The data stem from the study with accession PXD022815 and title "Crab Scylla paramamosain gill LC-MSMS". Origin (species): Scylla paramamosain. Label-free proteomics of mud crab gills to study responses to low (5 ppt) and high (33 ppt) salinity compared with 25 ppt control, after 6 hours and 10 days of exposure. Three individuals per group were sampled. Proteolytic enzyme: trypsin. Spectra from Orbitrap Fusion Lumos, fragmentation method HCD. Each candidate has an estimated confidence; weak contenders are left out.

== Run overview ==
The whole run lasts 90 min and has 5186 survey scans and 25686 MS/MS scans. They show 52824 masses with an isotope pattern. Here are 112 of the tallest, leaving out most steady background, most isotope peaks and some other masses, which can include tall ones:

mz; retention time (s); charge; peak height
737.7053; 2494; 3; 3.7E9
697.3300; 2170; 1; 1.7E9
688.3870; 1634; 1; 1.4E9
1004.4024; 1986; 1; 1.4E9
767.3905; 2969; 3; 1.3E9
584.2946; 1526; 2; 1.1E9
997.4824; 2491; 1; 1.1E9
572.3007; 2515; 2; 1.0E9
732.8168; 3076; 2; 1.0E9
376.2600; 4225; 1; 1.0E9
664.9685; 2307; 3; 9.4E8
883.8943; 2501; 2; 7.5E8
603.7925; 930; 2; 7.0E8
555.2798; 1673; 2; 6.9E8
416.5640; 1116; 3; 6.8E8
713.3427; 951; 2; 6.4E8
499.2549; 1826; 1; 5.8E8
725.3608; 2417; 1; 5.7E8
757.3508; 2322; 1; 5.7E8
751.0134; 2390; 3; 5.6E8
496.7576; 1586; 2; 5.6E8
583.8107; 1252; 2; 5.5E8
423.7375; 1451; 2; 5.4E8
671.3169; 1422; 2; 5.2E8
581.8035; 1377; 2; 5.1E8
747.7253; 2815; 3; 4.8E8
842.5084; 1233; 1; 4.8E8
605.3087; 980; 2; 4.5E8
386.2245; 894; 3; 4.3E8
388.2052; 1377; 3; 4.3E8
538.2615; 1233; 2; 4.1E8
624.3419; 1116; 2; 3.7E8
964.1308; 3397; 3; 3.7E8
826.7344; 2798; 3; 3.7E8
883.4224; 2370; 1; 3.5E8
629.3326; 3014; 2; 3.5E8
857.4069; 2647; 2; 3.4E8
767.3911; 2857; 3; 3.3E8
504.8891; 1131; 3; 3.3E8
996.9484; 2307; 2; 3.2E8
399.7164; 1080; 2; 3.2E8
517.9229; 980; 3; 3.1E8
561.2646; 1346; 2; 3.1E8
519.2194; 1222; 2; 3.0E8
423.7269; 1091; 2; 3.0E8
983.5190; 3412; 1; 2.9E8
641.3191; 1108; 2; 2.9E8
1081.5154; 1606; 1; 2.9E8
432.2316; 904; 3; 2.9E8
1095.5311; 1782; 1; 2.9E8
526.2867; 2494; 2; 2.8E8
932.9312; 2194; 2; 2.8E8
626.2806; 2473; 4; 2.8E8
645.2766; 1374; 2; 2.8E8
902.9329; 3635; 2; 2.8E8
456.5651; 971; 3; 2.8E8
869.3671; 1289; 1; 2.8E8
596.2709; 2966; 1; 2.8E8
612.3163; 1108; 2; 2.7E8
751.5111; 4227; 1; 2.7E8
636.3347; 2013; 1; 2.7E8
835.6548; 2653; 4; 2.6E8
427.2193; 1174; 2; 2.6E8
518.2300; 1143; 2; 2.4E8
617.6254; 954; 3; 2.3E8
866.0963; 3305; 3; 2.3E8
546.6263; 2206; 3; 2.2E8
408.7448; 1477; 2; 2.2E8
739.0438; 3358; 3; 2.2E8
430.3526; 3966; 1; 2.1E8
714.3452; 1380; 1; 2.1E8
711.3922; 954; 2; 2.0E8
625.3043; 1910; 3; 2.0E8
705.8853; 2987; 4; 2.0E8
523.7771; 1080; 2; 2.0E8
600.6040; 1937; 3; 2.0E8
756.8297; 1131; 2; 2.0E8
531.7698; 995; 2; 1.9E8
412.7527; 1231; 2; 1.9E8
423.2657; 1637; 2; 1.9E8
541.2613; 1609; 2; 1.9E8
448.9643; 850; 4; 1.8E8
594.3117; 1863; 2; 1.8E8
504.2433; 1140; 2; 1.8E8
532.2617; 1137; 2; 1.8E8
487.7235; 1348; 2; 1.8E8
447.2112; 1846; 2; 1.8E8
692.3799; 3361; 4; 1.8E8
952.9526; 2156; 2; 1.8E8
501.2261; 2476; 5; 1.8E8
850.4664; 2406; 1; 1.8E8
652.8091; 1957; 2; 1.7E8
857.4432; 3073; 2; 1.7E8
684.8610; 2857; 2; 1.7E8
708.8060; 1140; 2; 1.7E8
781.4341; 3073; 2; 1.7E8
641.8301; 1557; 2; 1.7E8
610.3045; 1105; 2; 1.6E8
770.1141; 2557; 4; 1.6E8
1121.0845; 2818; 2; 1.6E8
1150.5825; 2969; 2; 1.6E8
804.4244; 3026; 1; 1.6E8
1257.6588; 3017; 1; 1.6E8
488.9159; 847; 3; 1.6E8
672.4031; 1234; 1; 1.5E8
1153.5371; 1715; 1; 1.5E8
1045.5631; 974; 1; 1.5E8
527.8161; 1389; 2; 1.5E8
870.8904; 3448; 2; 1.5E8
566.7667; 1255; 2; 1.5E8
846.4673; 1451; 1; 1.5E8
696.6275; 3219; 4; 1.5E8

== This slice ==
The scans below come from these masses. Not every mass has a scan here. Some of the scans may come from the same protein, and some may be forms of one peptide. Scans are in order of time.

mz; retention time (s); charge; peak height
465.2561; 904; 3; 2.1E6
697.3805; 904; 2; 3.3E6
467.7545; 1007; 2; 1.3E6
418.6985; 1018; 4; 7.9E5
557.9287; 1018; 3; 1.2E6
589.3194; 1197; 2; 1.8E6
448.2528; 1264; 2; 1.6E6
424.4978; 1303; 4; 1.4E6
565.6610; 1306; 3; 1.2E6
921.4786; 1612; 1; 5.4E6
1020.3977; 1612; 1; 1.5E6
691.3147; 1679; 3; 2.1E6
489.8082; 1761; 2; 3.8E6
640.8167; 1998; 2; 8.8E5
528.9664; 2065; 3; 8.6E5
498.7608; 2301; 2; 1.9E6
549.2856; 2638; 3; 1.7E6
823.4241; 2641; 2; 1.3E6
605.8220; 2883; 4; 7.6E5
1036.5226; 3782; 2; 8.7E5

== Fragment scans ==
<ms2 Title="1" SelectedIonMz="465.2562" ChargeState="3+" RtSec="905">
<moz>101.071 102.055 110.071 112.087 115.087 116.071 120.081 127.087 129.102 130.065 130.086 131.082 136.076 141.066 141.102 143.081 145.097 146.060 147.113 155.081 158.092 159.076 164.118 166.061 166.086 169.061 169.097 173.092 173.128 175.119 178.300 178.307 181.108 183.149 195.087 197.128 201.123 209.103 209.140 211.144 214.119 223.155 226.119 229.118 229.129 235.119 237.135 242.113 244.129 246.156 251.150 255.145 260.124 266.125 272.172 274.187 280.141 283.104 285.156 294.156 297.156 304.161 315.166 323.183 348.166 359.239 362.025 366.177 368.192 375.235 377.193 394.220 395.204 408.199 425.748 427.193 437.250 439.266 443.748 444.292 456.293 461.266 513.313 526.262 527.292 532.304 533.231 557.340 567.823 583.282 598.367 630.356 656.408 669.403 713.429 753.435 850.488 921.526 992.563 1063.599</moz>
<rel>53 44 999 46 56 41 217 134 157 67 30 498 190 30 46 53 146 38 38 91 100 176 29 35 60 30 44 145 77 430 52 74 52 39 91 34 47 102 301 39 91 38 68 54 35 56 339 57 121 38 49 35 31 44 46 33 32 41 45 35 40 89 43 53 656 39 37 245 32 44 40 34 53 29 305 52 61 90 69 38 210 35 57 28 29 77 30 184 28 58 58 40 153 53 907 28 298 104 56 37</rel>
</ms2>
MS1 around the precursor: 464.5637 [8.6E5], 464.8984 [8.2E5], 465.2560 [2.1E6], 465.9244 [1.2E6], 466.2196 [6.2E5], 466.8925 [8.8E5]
Identified fragments:
mz,ion
110.07,imm(H)
112.09,imm(R-17)
115.09,internal AA-28
131.08,a2
141.07,b2-18
143.08,internal AA
145.10,internal AT-28
155.08,internal AT-18
158.09,y1-17
159.08,b2
173.09,internal AT
173.13,internal VT-28
175.12,y1
181.11,internal AH-28
183.15,internal PL-28
195.09,internal HG
201.12,internal VT
209.10,internal AH
211.14,internal PL
214.12,internal AAA
226.12,internal ATA-18
229.13,y2-17
242.11,b3-18
244.13,internal ATA
246.16,y2
260.12,b3
266.13,internal AHG
280.14,internal AAH
285.16,internal AAAA
294.16,internal HGV
315.17,internal ATAA
359.24,y3
395.20,internal HGVT
425.75,y8(2+)
439.27,y4-17
456.29,y4
461.27,y9(2+)
526.26,b7-18
532.30,y11(2+)
557.34,y5
567.82,y12(2+)
656.41,y6
713.43,y7
850.49,y8
921.53,y9
992.56,y10
1063.60,y11
Assignment: SATAAAAHGVTPLAR (99%)
Source protein: acetyl-CoA C-acetyltransferase (O3P69_011092, A0AAW0STC3)

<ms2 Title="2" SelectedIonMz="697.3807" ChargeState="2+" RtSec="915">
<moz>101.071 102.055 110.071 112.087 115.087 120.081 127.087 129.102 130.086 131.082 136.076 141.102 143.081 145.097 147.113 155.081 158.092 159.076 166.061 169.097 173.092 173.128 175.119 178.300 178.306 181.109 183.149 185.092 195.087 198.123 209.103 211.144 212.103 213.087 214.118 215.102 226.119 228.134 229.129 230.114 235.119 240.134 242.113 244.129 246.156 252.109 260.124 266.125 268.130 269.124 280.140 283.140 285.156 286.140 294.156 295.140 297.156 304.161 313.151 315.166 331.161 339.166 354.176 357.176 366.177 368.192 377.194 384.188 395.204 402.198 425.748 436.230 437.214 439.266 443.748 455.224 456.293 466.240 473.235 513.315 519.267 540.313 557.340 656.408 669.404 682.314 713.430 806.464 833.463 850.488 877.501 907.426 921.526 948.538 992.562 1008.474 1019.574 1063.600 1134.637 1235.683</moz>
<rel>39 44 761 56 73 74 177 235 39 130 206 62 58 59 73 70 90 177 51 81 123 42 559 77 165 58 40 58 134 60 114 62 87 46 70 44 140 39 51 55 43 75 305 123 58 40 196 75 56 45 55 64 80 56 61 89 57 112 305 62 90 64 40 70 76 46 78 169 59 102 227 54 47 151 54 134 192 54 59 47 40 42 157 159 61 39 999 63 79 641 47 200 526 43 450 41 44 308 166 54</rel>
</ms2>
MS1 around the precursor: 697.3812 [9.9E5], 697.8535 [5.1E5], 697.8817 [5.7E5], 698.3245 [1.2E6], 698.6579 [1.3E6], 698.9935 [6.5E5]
The same neutral mass as scan 1, in a different charge state and at about the same time. The peaks in common include scan 1's y5, y6, y7, y8, y8(2+), y9, y10 and y11.
Identified fragments:
mz,ion
110.07,imm(H)
112.09,imm(R-17)
115.09,internal AA-28
131.08,a2
143.08,internal AA
145.10,internal AT-28
155.08,internal AT-18
158.09,y1-17
159.08,b2
173.09,internal AT
175.12,y1
181.11,internal AH-28
183.15,internal PL-28
195.09,internal HG
209.10,internal AH
211.14,internal PL
214.12,internal AAA
226.12,internal ATA-18
229.13,y2-17
242.11,b3-18
244.13,internal ATA
246.16,y2
260.12,b3
266.13,internal AHG
280.14,internal AAH
285.16,internal AAAA
294.16,internal HGV
313.15,b4-18
315.17,internal ATAA
331.16,b4
384.19,b5-18
395.20,internal HGVT
402.20,b5
425.75,y8(2+)
439.27,y4-17
455.22,b6-18
456.29,y4
473.24,b6
540.31,y5-17
557.34,y5
656.41,y6
713.43,y7
833.46,y8-17
850.49,y8
921.53,y9
992.56,y10
1063.60,y11
1134.64,y12
1235.68,y13
Assignment: SATAAAAHGVTPLAR (99%)
Source protein: acetyl-CoA C-acetyltransferase (O3P69_011092, A0AAW0STC3)

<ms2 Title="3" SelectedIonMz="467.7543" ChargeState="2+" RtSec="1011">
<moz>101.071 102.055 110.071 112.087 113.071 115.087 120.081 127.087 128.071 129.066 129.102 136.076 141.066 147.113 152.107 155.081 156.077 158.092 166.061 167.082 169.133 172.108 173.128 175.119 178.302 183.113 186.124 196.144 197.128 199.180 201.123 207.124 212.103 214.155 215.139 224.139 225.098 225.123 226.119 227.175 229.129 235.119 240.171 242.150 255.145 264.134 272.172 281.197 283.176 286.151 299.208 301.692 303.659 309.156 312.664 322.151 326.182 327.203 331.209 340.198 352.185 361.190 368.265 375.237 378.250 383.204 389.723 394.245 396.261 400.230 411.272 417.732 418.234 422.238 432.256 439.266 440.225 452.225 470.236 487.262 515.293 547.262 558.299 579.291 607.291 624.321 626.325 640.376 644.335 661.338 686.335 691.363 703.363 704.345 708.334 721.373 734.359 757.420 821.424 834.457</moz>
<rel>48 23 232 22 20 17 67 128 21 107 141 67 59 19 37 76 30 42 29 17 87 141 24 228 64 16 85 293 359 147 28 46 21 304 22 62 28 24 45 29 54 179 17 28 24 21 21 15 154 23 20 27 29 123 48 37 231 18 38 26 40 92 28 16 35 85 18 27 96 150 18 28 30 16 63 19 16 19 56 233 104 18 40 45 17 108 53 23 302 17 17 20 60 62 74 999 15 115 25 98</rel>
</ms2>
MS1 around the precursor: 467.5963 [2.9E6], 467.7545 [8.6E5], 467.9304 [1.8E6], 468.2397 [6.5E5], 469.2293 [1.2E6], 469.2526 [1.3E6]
Identified fragments:
mz,ion
102.06,imm(E)
112.09,imm(R-17)
158.09,y1-17
175.12,y1
199.18,a2
227.18,b2
331.21,y3
432.26,y4
515.29,y5-64
579.29,y5
644.34,y6-64
708.33,y6
757.42,y7-64
821.42,y7
Assignment: LLEM(ox)TGVR (90%)
Source protein: acetyl-CoA C-acetyltransferase (O3P69_011092, A0AAW0STC3)

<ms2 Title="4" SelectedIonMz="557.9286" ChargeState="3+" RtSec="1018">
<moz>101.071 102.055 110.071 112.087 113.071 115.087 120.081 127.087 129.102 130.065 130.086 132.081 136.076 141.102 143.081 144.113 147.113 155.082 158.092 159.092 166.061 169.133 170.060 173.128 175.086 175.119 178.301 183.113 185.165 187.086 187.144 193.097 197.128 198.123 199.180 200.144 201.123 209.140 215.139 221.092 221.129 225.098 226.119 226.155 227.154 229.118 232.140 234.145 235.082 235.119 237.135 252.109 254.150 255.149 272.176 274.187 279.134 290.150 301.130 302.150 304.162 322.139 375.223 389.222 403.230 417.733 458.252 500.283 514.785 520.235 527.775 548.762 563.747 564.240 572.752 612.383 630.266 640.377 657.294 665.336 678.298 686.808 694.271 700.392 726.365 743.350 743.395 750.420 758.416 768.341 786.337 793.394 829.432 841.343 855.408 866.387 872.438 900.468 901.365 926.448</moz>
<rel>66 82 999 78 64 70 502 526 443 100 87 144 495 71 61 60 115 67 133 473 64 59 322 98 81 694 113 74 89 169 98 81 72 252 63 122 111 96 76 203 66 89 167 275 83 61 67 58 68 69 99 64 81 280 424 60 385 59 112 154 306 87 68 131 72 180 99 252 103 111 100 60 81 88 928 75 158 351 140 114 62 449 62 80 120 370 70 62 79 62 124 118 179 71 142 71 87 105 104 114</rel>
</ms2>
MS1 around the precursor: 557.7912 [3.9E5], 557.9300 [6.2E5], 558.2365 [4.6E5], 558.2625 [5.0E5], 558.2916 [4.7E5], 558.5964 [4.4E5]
Identified fragments:
mz,ion
102.06,imm(E)
110.07,imm(H)
112.09,imm(R-17)
158.09,y1-17
159.09,imm(W)
175.12,y1
252.11,y4-17(2+)
272.18,a2
304.16,y2
520.24,y4
563.75,y9-18(2+)
564.24,y9-17(2+)
572.75,y9(2+)
630.27,y10(2+)
657.29,y5
678.30,y11-17(2+)
686.81,y11(2+)
743.35,y12(2+)
786.34,y6
901.37,y7
Assignment: WIIDSRDEHSEER (99%)
Source protein: Succinate dehydrogenase [ubiquinone] iron-sulfur subunit, mitochondrial (O3P69_009280, A0AAW0TAL2)

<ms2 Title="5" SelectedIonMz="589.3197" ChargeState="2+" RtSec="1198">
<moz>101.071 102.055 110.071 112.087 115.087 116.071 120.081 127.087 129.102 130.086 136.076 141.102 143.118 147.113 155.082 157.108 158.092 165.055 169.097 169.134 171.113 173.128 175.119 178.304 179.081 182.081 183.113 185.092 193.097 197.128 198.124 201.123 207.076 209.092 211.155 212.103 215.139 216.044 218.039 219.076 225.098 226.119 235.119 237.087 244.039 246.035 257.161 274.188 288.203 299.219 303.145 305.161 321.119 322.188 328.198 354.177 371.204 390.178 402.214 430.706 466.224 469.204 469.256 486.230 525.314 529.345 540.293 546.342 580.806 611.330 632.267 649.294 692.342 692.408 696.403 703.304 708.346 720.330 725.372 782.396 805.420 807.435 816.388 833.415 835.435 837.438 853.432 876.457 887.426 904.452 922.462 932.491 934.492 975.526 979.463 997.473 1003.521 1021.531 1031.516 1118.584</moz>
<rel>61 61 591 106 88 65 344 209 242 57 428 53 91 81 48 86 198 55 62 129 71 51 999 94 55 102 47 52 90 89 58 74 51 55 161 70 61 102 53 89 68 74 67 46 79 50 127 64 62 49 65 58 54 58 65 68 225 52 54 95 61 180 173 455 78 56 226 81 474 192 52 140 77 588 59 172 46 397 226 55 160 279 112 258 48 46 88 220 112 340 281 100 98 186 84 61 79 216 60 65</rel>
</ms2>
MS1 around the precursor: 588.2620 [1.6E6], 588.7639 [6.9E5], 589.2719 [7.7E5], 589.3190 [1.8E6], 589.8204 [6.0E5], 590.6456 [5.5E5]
Identified fragments:
mz,ion
112.09,imm(R-17)
136.08,imm(Y)
143.12,internal AV-28
157.11,y1-18
158.09,y1-17
171.11,internal AV
175.12,y1
257.16,y2-17
274.19,y2
328.20,y3-17
354.18,b3-17
371.20,b3
469.20,b4-17
486.23,b4
529.35,y5
580.81,p-17(2+)
632.27,b5-17
649.29,b5
692.41,y6
703.30,b6-17
720.33,b6
805.42,a7
807.44,y7
816.39,b7-17
833.42,b7
876.46,a8
887.43,b8-17
904.45,b8
922.46,y8
975.53,a9
1003.52,b9
1021.53,y9
Assignment: RVDDYALAVR (99%)
Source protein: Cytochrome c oxidase subunit 5A, mitochondrial (O3P69_002780, A0AAW0UPW0)

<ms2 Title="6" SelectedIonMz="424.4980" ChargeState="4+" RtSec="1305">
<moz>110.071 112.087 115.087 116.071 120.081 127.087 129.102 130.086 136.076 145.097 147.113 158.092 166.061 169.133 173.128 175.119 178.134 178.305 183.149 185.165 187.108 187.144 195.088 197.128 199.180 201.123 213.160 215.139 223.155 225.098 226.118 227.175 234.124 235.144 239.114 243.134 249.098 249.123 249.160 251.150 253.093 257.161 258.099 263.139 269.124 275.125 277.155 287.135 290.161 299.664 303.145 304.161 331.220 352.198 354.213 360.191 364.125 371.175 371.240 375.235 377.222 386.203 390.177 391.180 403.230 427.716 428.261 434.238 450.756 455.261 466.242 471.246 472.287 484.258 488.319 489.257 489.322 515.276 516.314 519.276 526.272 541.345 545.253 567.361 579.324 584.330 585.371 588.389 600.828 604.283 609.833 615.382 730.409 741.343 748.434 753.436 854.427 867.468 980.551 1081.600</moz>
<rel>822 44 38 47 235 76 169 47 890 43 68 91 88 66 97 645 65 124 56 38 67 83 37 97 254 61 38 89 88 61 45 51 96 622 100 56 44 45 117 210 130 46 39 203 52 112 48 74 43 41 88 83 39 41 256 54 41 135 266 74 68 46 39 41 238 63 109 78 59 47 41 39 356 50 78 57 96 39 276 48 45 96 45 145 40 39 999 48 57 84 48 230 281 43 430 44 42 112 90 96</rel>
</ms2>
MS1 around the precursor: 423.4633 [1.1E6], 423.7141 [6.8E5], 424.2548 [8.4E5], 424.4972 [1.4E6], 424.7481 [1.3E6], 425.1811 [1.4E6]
Identified fragments:
mz,ion
110.07,imm(H)
112.09,imm(R-17)
158.09,y1-17
175.12,y1
199.18,a2
227.18,b2
287.14,y2-17
304.16,y2
352.20,internal HTL
386.20,y3-17
403.23,y3
434.24,y7(2+)
489.26,internal LHHT
516.31,y4
600.83,y10-18(2+)
609.83,y10(2+)
615.38,y5
730.41,y6
867.47,y7
980.55,y8
1081.60,y9
Assignment: LILHHTLHDVIVER (99%)
Source protein: aldehyde dehydrogenase (NAD(+)) (O3P69_015102, A0AAW0T4V3)

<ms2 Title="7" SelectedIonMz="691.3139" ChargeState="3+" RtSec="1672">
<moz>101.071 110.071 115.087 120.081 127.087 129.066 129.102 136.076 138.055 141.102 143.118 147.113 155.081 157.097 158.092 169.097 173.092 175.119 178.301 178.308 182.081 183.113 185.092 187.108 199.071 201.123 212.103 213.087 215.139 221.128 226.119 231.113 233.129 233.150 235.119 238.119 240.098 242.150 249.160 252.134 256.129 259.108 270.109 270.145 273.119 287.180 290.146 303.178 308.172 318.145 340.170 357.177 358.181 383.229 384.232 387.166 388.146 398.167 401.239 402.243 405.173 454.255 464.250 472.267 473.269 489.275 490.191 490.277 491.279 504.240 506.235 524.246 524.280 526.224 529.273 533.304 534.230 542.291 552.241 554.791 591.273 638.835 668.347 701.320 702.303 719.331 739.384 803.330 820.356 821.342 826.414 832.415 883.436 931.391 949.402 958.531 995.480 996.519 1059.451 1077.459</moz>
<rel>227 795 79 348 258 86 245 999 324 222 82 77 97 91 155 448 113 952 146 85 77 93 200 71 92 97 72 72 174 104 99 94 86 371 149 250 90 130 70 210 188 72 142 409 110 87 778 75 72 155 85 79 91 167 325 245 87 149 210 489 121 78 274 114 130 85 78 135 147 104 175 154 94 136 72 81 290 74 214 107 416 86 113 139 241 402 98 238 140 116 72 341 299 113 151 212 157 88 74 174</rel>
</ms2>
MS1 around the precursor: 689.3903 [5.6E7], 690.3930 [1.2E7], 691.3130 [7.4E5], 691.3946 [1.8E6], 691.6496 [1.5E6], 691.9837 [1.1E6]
Identified fragments:
mz,ion
101.07,imm(Q)
110.07,imm(H)
136.08,imm(Y)
158.09,y1-17
175.12,y1
270.11,internal PGD
273.12,y2-17
290.15,y2
308.17,internal GLH
387.17,y3-18
388.15,y3-17
398.17,internal PGDQ
405.17,y3
504.24,y4
524.25,a5
526.22,internal PGDQQ
534.23,b5-18
552.24,b5
591.27,y5
701.32,y6-18
702.30,y6-17
719.33,y6
803.33,b8-18
821.34,b8
832.42,y7
931.39,b9-18
949.40,b9
995.48,y8
1059.45,b10-18
1077.46,b10
Assignment: EDGLHPGDQQYLQSVDDR (99%)
Source protein: Succinate dehydrogenase [ubiquinone] iron-sulfur subunit, mitochondrial (O3P69_009280, A0AAW0TAL2)

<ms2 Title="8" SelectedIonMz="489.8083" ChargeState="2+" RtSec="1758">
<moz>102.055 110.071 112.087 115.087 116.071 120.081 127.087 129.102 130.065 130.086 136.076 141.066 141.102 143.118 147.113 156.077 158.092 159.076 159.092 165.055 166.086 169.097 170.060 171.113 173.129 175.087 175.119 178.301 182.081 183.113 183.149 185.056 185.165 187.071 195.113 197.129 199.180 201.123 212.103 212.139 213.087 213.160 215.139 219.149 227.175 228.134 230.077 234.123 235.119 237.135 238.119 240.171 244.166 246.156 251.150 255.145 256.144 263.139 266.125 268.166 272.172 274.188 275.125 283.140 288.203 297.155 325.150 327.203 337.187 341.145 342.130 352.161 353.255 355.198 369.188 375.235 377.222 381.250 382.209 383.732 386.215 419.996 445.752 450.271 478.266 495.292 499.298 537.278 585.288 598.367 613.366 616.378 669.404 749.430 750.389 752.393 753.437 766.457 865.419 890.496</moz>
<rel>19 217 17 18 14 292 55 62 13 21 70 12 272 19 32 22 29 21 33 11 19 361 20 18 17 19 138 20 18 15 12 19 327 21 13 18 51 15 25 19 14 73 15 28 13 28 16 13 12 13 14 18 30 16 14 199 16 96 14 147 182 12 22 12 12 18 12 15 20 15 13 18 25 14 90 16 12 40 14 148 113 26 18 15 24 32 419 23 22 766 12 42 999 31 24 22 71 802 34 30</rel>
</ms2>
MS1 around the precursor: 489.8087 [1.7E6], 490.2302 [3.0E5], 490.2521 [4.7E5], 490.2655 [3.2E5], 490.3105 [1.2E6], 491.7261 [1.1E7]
Identified fragments:
mz,ion
112.09,imm(R-17)
141.10,internal PA-28
143.12,internal AV-28
158.09,y1-17
169.10,internal PA
171.11,internal AV
175.12,y1
185.17,a2
212.10,internal NP
213.16,b2
228.13,internal LN
255.15,y2-17
268.17,internal PAV
272.17,y2
327.20,internal VLN
353.26,a4
369.19,y3-17
381.25,b4
383.73,y7(2+)
386.22,y3
495.29,internal PAVLN
499.30,y4
598.37,y5
669.40,y6
749.43,y7-17
766.46,y7
Assignment: VLPAVLNPR (99%)
Source protein: Uncharacterized protein (O3P69_018790, A0AAW0SRS4)

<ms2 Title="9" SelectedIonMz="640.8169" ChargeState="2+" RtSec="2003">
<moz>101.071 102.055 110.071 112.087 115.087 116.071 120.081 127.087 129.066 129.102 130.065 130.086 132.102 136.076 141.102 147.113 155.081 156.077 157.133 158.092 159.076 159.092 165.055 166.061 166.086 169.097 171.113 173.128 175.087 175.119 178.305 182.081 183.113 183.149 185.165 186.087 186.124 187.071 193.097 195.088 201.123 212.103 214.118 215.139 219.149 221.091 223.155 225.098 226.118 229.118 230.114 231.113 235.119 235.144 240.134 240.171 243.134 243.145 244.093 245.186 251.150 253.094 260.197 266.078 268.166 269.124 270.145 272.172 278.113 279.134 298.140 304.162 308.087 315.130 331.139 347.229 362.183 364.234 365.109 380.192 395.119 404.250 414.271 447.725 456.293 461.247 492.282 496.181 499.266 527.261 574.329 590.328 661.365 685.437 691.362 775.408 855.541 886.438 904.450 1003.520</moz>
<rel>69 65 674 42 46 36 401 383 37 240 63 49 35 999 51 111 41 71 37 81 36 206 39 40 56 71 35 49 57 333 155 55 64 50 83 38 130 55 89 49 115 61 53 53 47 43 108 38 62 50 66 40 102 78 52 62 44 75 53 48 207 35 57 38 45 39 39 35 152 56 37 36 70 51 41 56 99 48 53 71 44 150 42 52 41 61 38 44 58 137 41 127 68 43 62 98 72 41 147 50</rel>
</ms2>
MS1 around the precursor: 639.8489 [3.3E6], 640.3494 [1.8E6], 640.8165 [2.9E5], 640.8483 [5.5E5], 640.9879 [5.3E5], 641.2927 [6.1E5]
Identified fragments:
mz,ion
102.06,imm(E)
129.10,y1-18
130.09,y1-17
136.08,imm(Y)
147.11,y1
159.09,imm(W)
260.20,y2
278.11,b3
315.13,internal ENA
331.14,internal WGS
347.23,y3
404.25,y4
590.33,y5
661.37,y6
775.41,y7
886.44,y8-18
904.45,y8
1003.52,y9
Assignment: GGYVENAWGSLK (99%)
Source protein: a variant or close relative of SMB domain-containing protein (O3P69_007356, A0AAW0V3Y8)

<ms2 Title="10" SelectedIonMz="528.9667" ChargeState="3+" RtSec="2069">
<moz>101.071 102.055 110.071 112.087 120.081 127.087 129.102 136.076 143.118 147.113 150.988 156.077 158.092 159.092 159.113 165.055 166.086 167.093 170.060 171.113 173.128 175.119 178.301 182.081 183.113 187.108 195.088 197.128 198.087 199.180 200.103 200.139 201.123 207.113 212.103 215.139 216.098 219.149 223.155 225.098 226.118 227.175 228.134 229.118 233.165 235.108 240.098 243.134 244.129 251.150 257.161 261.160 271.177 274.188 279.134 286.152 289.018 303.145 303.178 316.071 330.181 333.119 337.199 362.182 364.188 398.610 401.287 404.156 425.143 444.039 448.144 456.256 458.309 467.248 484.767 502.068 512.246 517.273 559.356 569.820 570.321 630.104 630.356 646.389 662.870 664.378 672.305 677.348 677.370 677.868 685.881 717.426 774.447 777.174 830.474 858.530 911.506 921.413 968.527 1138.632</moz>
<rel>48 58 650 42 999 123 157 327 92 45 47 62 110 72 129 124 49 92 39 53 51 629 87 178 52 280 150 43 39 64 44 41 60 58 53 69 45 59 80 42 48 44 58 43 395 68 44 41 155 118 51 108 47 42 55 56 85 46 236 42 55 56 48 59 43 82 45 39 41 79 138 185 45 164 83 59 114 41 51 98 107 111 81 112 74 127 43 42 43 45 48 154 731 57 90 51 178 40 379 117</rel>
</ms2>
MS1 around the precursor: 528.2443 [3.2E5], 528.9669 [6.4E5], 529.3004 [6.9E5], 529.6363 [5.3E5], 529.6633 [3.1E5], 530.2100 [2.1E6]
Identified fragments:
mz,ion
110.07,imm(H)
112.09,imm(R-17)
120.08,imm(F)
143.12,internal GI-28
158.09,y1-17
159.11,internal SV-28
167.09,internal GH-28
171.11,internal GI
175.12,y1
187.11,internal SV
195.09,internal GH
198.09,internal GAS-18
207.11,internal FS-28
216.10,internal GAS
226.12,internal SVG-18
228.13,internal GIG
233.17,a2
235.11,internal FS
244.13,internal SVG
257.16,y2-17
261.16,b2
271.18,y5-18(2+)
274.19,y2
330.18,b3-18
456.26,y9(2+)
458.31,y4
484.77,y10(2+)
559.36,y5
569.82,y12(2+)
570.32,y12(2+) M+1
646.39,y6
662.87,y14(2+)
717.43,y7
774.45,y8
911.51,y9
968.53,y10
1138.63,y12
Assignment: LFSVGIGHGASTALVR (99%)
Source protein: Uncharacterized protein (O3P69_018790, A0AAW0SRS4)

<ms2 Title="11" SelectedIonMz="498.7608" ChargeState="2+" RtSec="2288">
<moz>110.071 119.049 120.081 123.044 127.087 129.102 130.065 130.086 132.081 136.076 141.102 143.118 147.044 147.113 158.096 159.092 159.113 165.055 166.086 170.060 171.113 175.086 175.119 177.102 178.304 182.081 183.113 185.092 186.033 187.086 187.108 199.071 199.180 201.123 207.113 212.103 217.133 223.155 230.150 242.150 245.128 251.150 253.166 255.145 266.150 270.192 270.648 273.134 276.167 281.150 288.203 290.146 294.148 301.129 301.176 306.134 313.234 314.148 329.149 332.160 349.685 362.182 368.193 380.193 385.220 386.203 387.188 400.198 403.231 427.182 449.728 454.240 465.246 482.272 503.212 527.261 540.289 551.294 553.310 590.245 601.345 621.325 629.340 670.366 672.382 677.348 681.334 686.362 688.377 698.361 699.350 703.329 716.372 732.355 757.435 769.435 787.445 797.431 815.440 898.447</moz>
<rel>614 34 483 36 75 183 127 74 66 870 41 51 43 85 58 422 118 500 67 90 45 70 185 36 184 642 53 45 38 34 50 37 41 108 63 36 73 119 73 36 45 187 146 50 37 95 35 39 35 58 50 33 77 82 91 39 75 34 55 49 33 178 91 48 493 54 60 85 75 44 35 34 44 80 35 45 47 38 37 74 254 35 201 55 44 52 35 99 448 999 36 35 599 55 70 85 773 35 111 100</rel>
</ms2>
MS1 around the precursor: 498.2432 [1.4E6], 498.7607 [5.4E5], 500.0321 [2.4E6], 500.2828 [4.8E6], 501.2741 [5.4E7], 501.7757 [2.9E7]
Identified fragments:
mz,ion
120.08,imm(F)
136.08,imm(Y)
182.08,y1
253.17,b2-17
270.19,b2
281.15,y2
314.15,internal PFS-18
332.16,internal PFS
349.69,b6-18(2+)
368.19,b3-17
385.22,b3
465.25,b4-17
482.27,b4
601.35,a5
629.34,b5
688.38,a6
698.36,b6-18
699.35,b6-17
716.37,b6
787.45,a7
797.43,b7-18
815.44,b7
Assignment: LRDPFSVY (99%)
Source protein: Succinate dehydrogenase [ubiquinone] iron-sulfur subunit, mitochondrial (O3P69_009280, A0AAW0TAL2)

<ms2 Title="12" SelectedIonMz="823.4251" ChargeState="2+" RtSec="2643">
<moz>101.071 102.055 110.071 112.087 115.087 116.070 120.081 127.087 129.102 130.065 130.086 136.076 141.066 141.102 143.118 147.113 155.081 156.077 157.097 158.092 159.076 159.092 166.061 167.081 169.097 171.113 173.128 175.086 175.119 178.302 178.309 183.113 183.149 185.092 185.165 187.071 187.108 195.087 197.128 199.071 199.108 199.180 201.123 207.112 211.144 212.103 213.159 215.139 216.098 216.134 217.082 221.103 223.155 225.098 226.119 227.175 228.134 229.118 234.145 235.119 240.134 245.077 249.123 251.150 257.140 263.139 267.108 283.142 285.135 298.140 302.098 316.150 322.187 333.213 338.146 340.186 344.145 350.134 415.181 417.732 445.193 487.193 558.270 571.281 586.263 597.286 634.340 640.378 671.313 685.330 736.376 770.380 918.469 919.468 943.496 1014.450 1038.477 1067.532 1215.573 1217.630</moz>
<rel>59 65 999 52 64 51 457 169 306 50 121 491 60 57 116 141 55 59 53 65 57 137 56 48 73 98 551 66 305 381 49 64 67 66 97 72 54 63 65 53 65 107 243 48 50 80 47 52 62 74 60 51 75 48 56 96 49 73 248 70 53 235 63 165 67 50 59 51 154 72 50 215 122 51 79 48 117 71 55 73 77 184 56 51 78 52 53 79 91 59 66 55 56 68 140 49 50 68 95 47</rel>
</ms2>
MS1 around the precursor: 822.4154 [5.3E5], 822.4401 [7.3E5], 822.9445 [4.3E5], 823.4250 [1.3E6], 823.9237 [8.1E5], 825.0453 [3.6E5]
Identified fragments:
mz,ion
102.06,imm(E)
110.07,imm(H)
120.08,imm(F)
129.10,y1-18
130.09,y1-17
147.11,y1
173.13,a2
183.11,b2-18
201.12,b2
216.13,y2-18
234.15,y2
298.14,b3-18
316.15,b3
322.19,internal ALH
333.21,y3
344.15,internal DEV
350.13,internal FSD
415.18,internal DEVA
445.19,b4
487.19,internal HFSD
597.29,b6-18
634.34,y6
918.47,y8
Assignment: SIDEVALHFSDVVSK (99%)
Source protein: glutathione transferase (O3P69_018200, A0AAW0TIX1)

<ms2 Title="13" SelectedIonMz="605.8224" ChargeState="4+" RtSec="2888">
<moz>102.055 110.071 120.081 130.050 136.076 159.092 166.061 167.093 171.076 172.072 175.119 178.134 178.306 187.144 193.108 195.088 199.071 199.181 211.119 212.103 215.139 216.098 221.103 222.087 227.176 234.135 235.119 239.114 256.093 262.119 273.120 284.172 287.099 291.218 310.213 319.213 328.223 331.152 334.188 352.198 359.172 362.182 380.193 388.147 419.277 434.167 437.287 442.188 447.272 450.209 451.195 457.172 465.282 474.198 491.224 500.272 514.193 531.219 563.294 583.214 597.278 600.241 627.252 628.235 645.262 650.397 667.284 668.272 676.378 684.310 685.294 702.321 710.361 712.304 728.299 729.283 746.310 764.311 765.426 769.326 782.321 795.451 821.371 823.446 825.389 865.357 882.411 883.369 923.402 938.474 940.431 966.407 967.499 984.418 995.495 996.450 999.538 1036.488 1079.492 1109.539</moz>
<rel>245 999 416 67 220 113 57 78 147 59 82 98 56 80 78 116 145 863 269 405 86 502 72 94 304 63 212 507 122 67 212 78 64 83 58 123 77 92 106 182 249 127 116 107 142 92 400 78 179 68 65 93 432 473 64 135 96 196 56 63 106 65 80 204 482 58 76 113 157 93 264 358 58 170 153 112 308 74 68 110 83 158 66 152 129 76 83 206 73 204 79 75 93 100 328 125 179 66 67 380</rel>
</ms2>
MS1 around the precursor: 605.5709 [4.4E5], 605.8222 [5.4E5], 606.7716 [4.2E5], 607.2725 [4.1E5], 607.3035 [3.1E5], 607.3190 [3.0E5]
Identified fragments:
mz,ion
102.06,a1
110.07,imm(H)
120.08,imm(F)
136.08,imm(Y)
284.17,y2
465.28,y4-17
500.27,y9(2+)
650.40,y6
765.43,y7
999.54,y9
Assignment: EGYFVEPTIITGLPHDAPVVHK selected as M+1 (35%)
Source protein: aldehyde dehydrogenase (NAD(+)) (O3P69_015102, A0AAW0T4V3), if the peptide is right

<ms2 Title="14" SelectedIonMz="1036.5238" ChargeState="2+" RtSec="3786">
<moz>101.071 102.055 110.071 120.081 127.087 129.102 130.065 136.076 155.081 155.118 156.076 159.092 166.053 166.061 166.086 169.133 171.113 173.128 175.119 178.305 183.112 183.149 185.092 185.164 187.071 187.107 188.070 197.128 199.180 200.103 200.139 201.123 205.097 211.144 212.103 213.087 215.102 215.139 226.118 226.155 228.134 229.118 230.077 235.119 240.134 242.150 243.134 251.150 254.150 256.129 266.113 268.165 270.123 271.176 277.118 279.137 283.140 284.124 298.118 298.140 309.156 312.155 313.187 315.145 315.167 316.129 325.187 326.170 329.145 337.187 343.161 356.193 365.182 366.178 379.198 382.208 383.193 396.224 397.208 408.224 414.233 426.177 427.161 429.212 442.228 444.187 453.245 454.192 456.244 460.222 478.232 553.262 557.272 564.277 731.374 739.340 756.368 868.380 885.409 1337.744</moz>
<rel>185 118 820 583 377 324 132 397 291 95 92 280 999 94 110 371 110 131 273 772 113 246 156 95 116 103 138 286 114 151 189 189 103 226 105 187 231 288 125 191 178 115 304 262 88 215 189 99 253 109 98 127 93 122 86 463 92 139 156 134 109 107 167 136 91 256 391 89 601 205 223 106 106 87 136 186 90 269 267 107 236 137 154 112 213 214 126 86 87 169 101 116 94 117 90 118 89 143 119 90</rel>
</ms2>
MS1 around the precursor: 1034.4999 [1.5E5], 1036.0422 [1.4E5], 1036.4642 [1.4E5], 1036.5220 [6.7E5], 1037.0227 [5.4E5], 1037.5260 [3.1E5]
Identified fragments:
mz,ion
101.07,imm(Q)
102.06,imm(E)
159.09,imm(W)
166.05,y1
187.11,a2
215.10,b2
215.14,y2-64
279.14,y2
329.15,b3
414.23,a4
442.23,b4
460.22,y4-18
478.23,y4
553.26,b5-17
731.37,y7
739.34,b6-17
756.37,b6
868.38,b7-17
885.41,b7
Assignment: VDNIQWEILTEGPVQALM(ox) (99%)
Source protein: a variant or close relative of SMB domain-containing protein (O3P69_007356, A0AAW0V3Y8)

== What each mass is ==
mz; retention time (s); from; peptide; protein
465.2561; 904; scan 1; SATAAAAHGVTPLAR; acetyl-CoA C-acetyltransferase (A0AAW0STC3)
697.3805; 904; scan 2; SATAAAAHGVTPLAR; acetyl-CoA C-acetyltransferase (A0AAW0STC3)
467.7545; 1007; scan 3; LLEM(ox)TGVR; acetyl-CoA C-acetyltransferase (A0AAW0STC3)
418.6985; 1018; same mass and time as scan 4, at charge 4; WIIDSRDEHSEER; Succinate dehydrogenase [ubiquinone] iron-sulfur subunit, mitochondrial (A0AAW0TAL2)
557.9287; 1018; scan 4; WIIDSRDEHSEER; Succinate dehydrogenase [ubiquinone] iron-sulfur subunit, mitochondrial (A0AAW0TAL2)
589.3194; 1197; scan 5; RVDDYALAVR; Cytochrome c oxidase subunit 5A, mitochondrial (A0AAW0UPW0)
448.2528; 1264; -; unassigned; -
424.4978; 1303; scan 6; LILHHTLHDVIVER; aldehyde dehydrogenase (NAD(+)) (A0AAW0T4V3)
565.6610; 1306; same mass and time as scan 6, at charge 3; LILHHTLHDVIVER; aldehyde dehydrogenase (NAD(+)) (A0AAW0T4V3)
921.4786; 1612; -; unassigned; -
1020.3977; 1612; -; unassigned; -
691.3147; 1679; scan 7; EDGLHPGDQQYLQSVDDR; Succinate dehydrogenase [ubiquinone] iron-sulfur subunit, mitochondrial (A0AAW0TAL2)
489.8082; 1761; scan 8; VLPAVLNPR; Uncharacterized protein (A0AAW0SRS4)
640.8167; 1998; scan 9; GGYVENAWGSLK; a variant or close relative of SMB domain-containing protein (A0AAW0V3Y8)
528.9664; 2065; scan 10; LFSVGIGHGASTALVR; Uncharacterized protein (A0AAW0SRS4)
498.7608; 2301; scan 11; LRDPFSVY; Succinate dehydrogenase [ubiquinone] iron-sulfur subunit, mitochondrial (A0AAW0TAL2)
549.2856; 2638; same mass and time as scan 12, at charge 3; SIDEVALHFSDVVSK; glutathione transferase (A0AAW0TIX1)
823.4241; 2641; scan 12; SIDEVALHFSDVVSK; glutathione transferase (A0AAW0TIX1)
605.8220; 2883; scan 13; EGYFVEPTIITGLPHDAPVVHK selected as M+1 (only a guess); aldehyde dehydrogenase (NAD(+)) (A0AAW0T4V3), if the peptide is right
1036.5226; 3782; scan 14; VDNIQWEILTEGPVQALM(ox); a variant or close relative of SMB domain-containing protein (A0AAW0V3Y8)

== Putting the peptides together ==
- Scans 1, 2 and 3: 2 peptides of acetyl-CoA C-acetyltransferase (O3P69_011092, A0AAW0STC3). These scans cover residues 281-295 and 320-327 of its 507 residues.
- Scans 4, 7 and 11: 3 peptides of Succinate dehydrogenase [ubiquinone] iron-sulfur subunit, mitochondrial (O3P69_009280, A0AAW0TAL2). These scans cover residues 178-195, 236-248 and 252-259 of its 306 residues.
- Scans 8 and 10: 2 peptides of Uncharacterized protein (O3P69_018790, A0AAW0SRS4). These scans cover residues 165-173 and 428-443 of its 546 residues.
- Scans 9 and 14: 2 peptides of SMB domain-containing protein (O3P69_007356, A0AAW0V3Y8) or of its close relatives.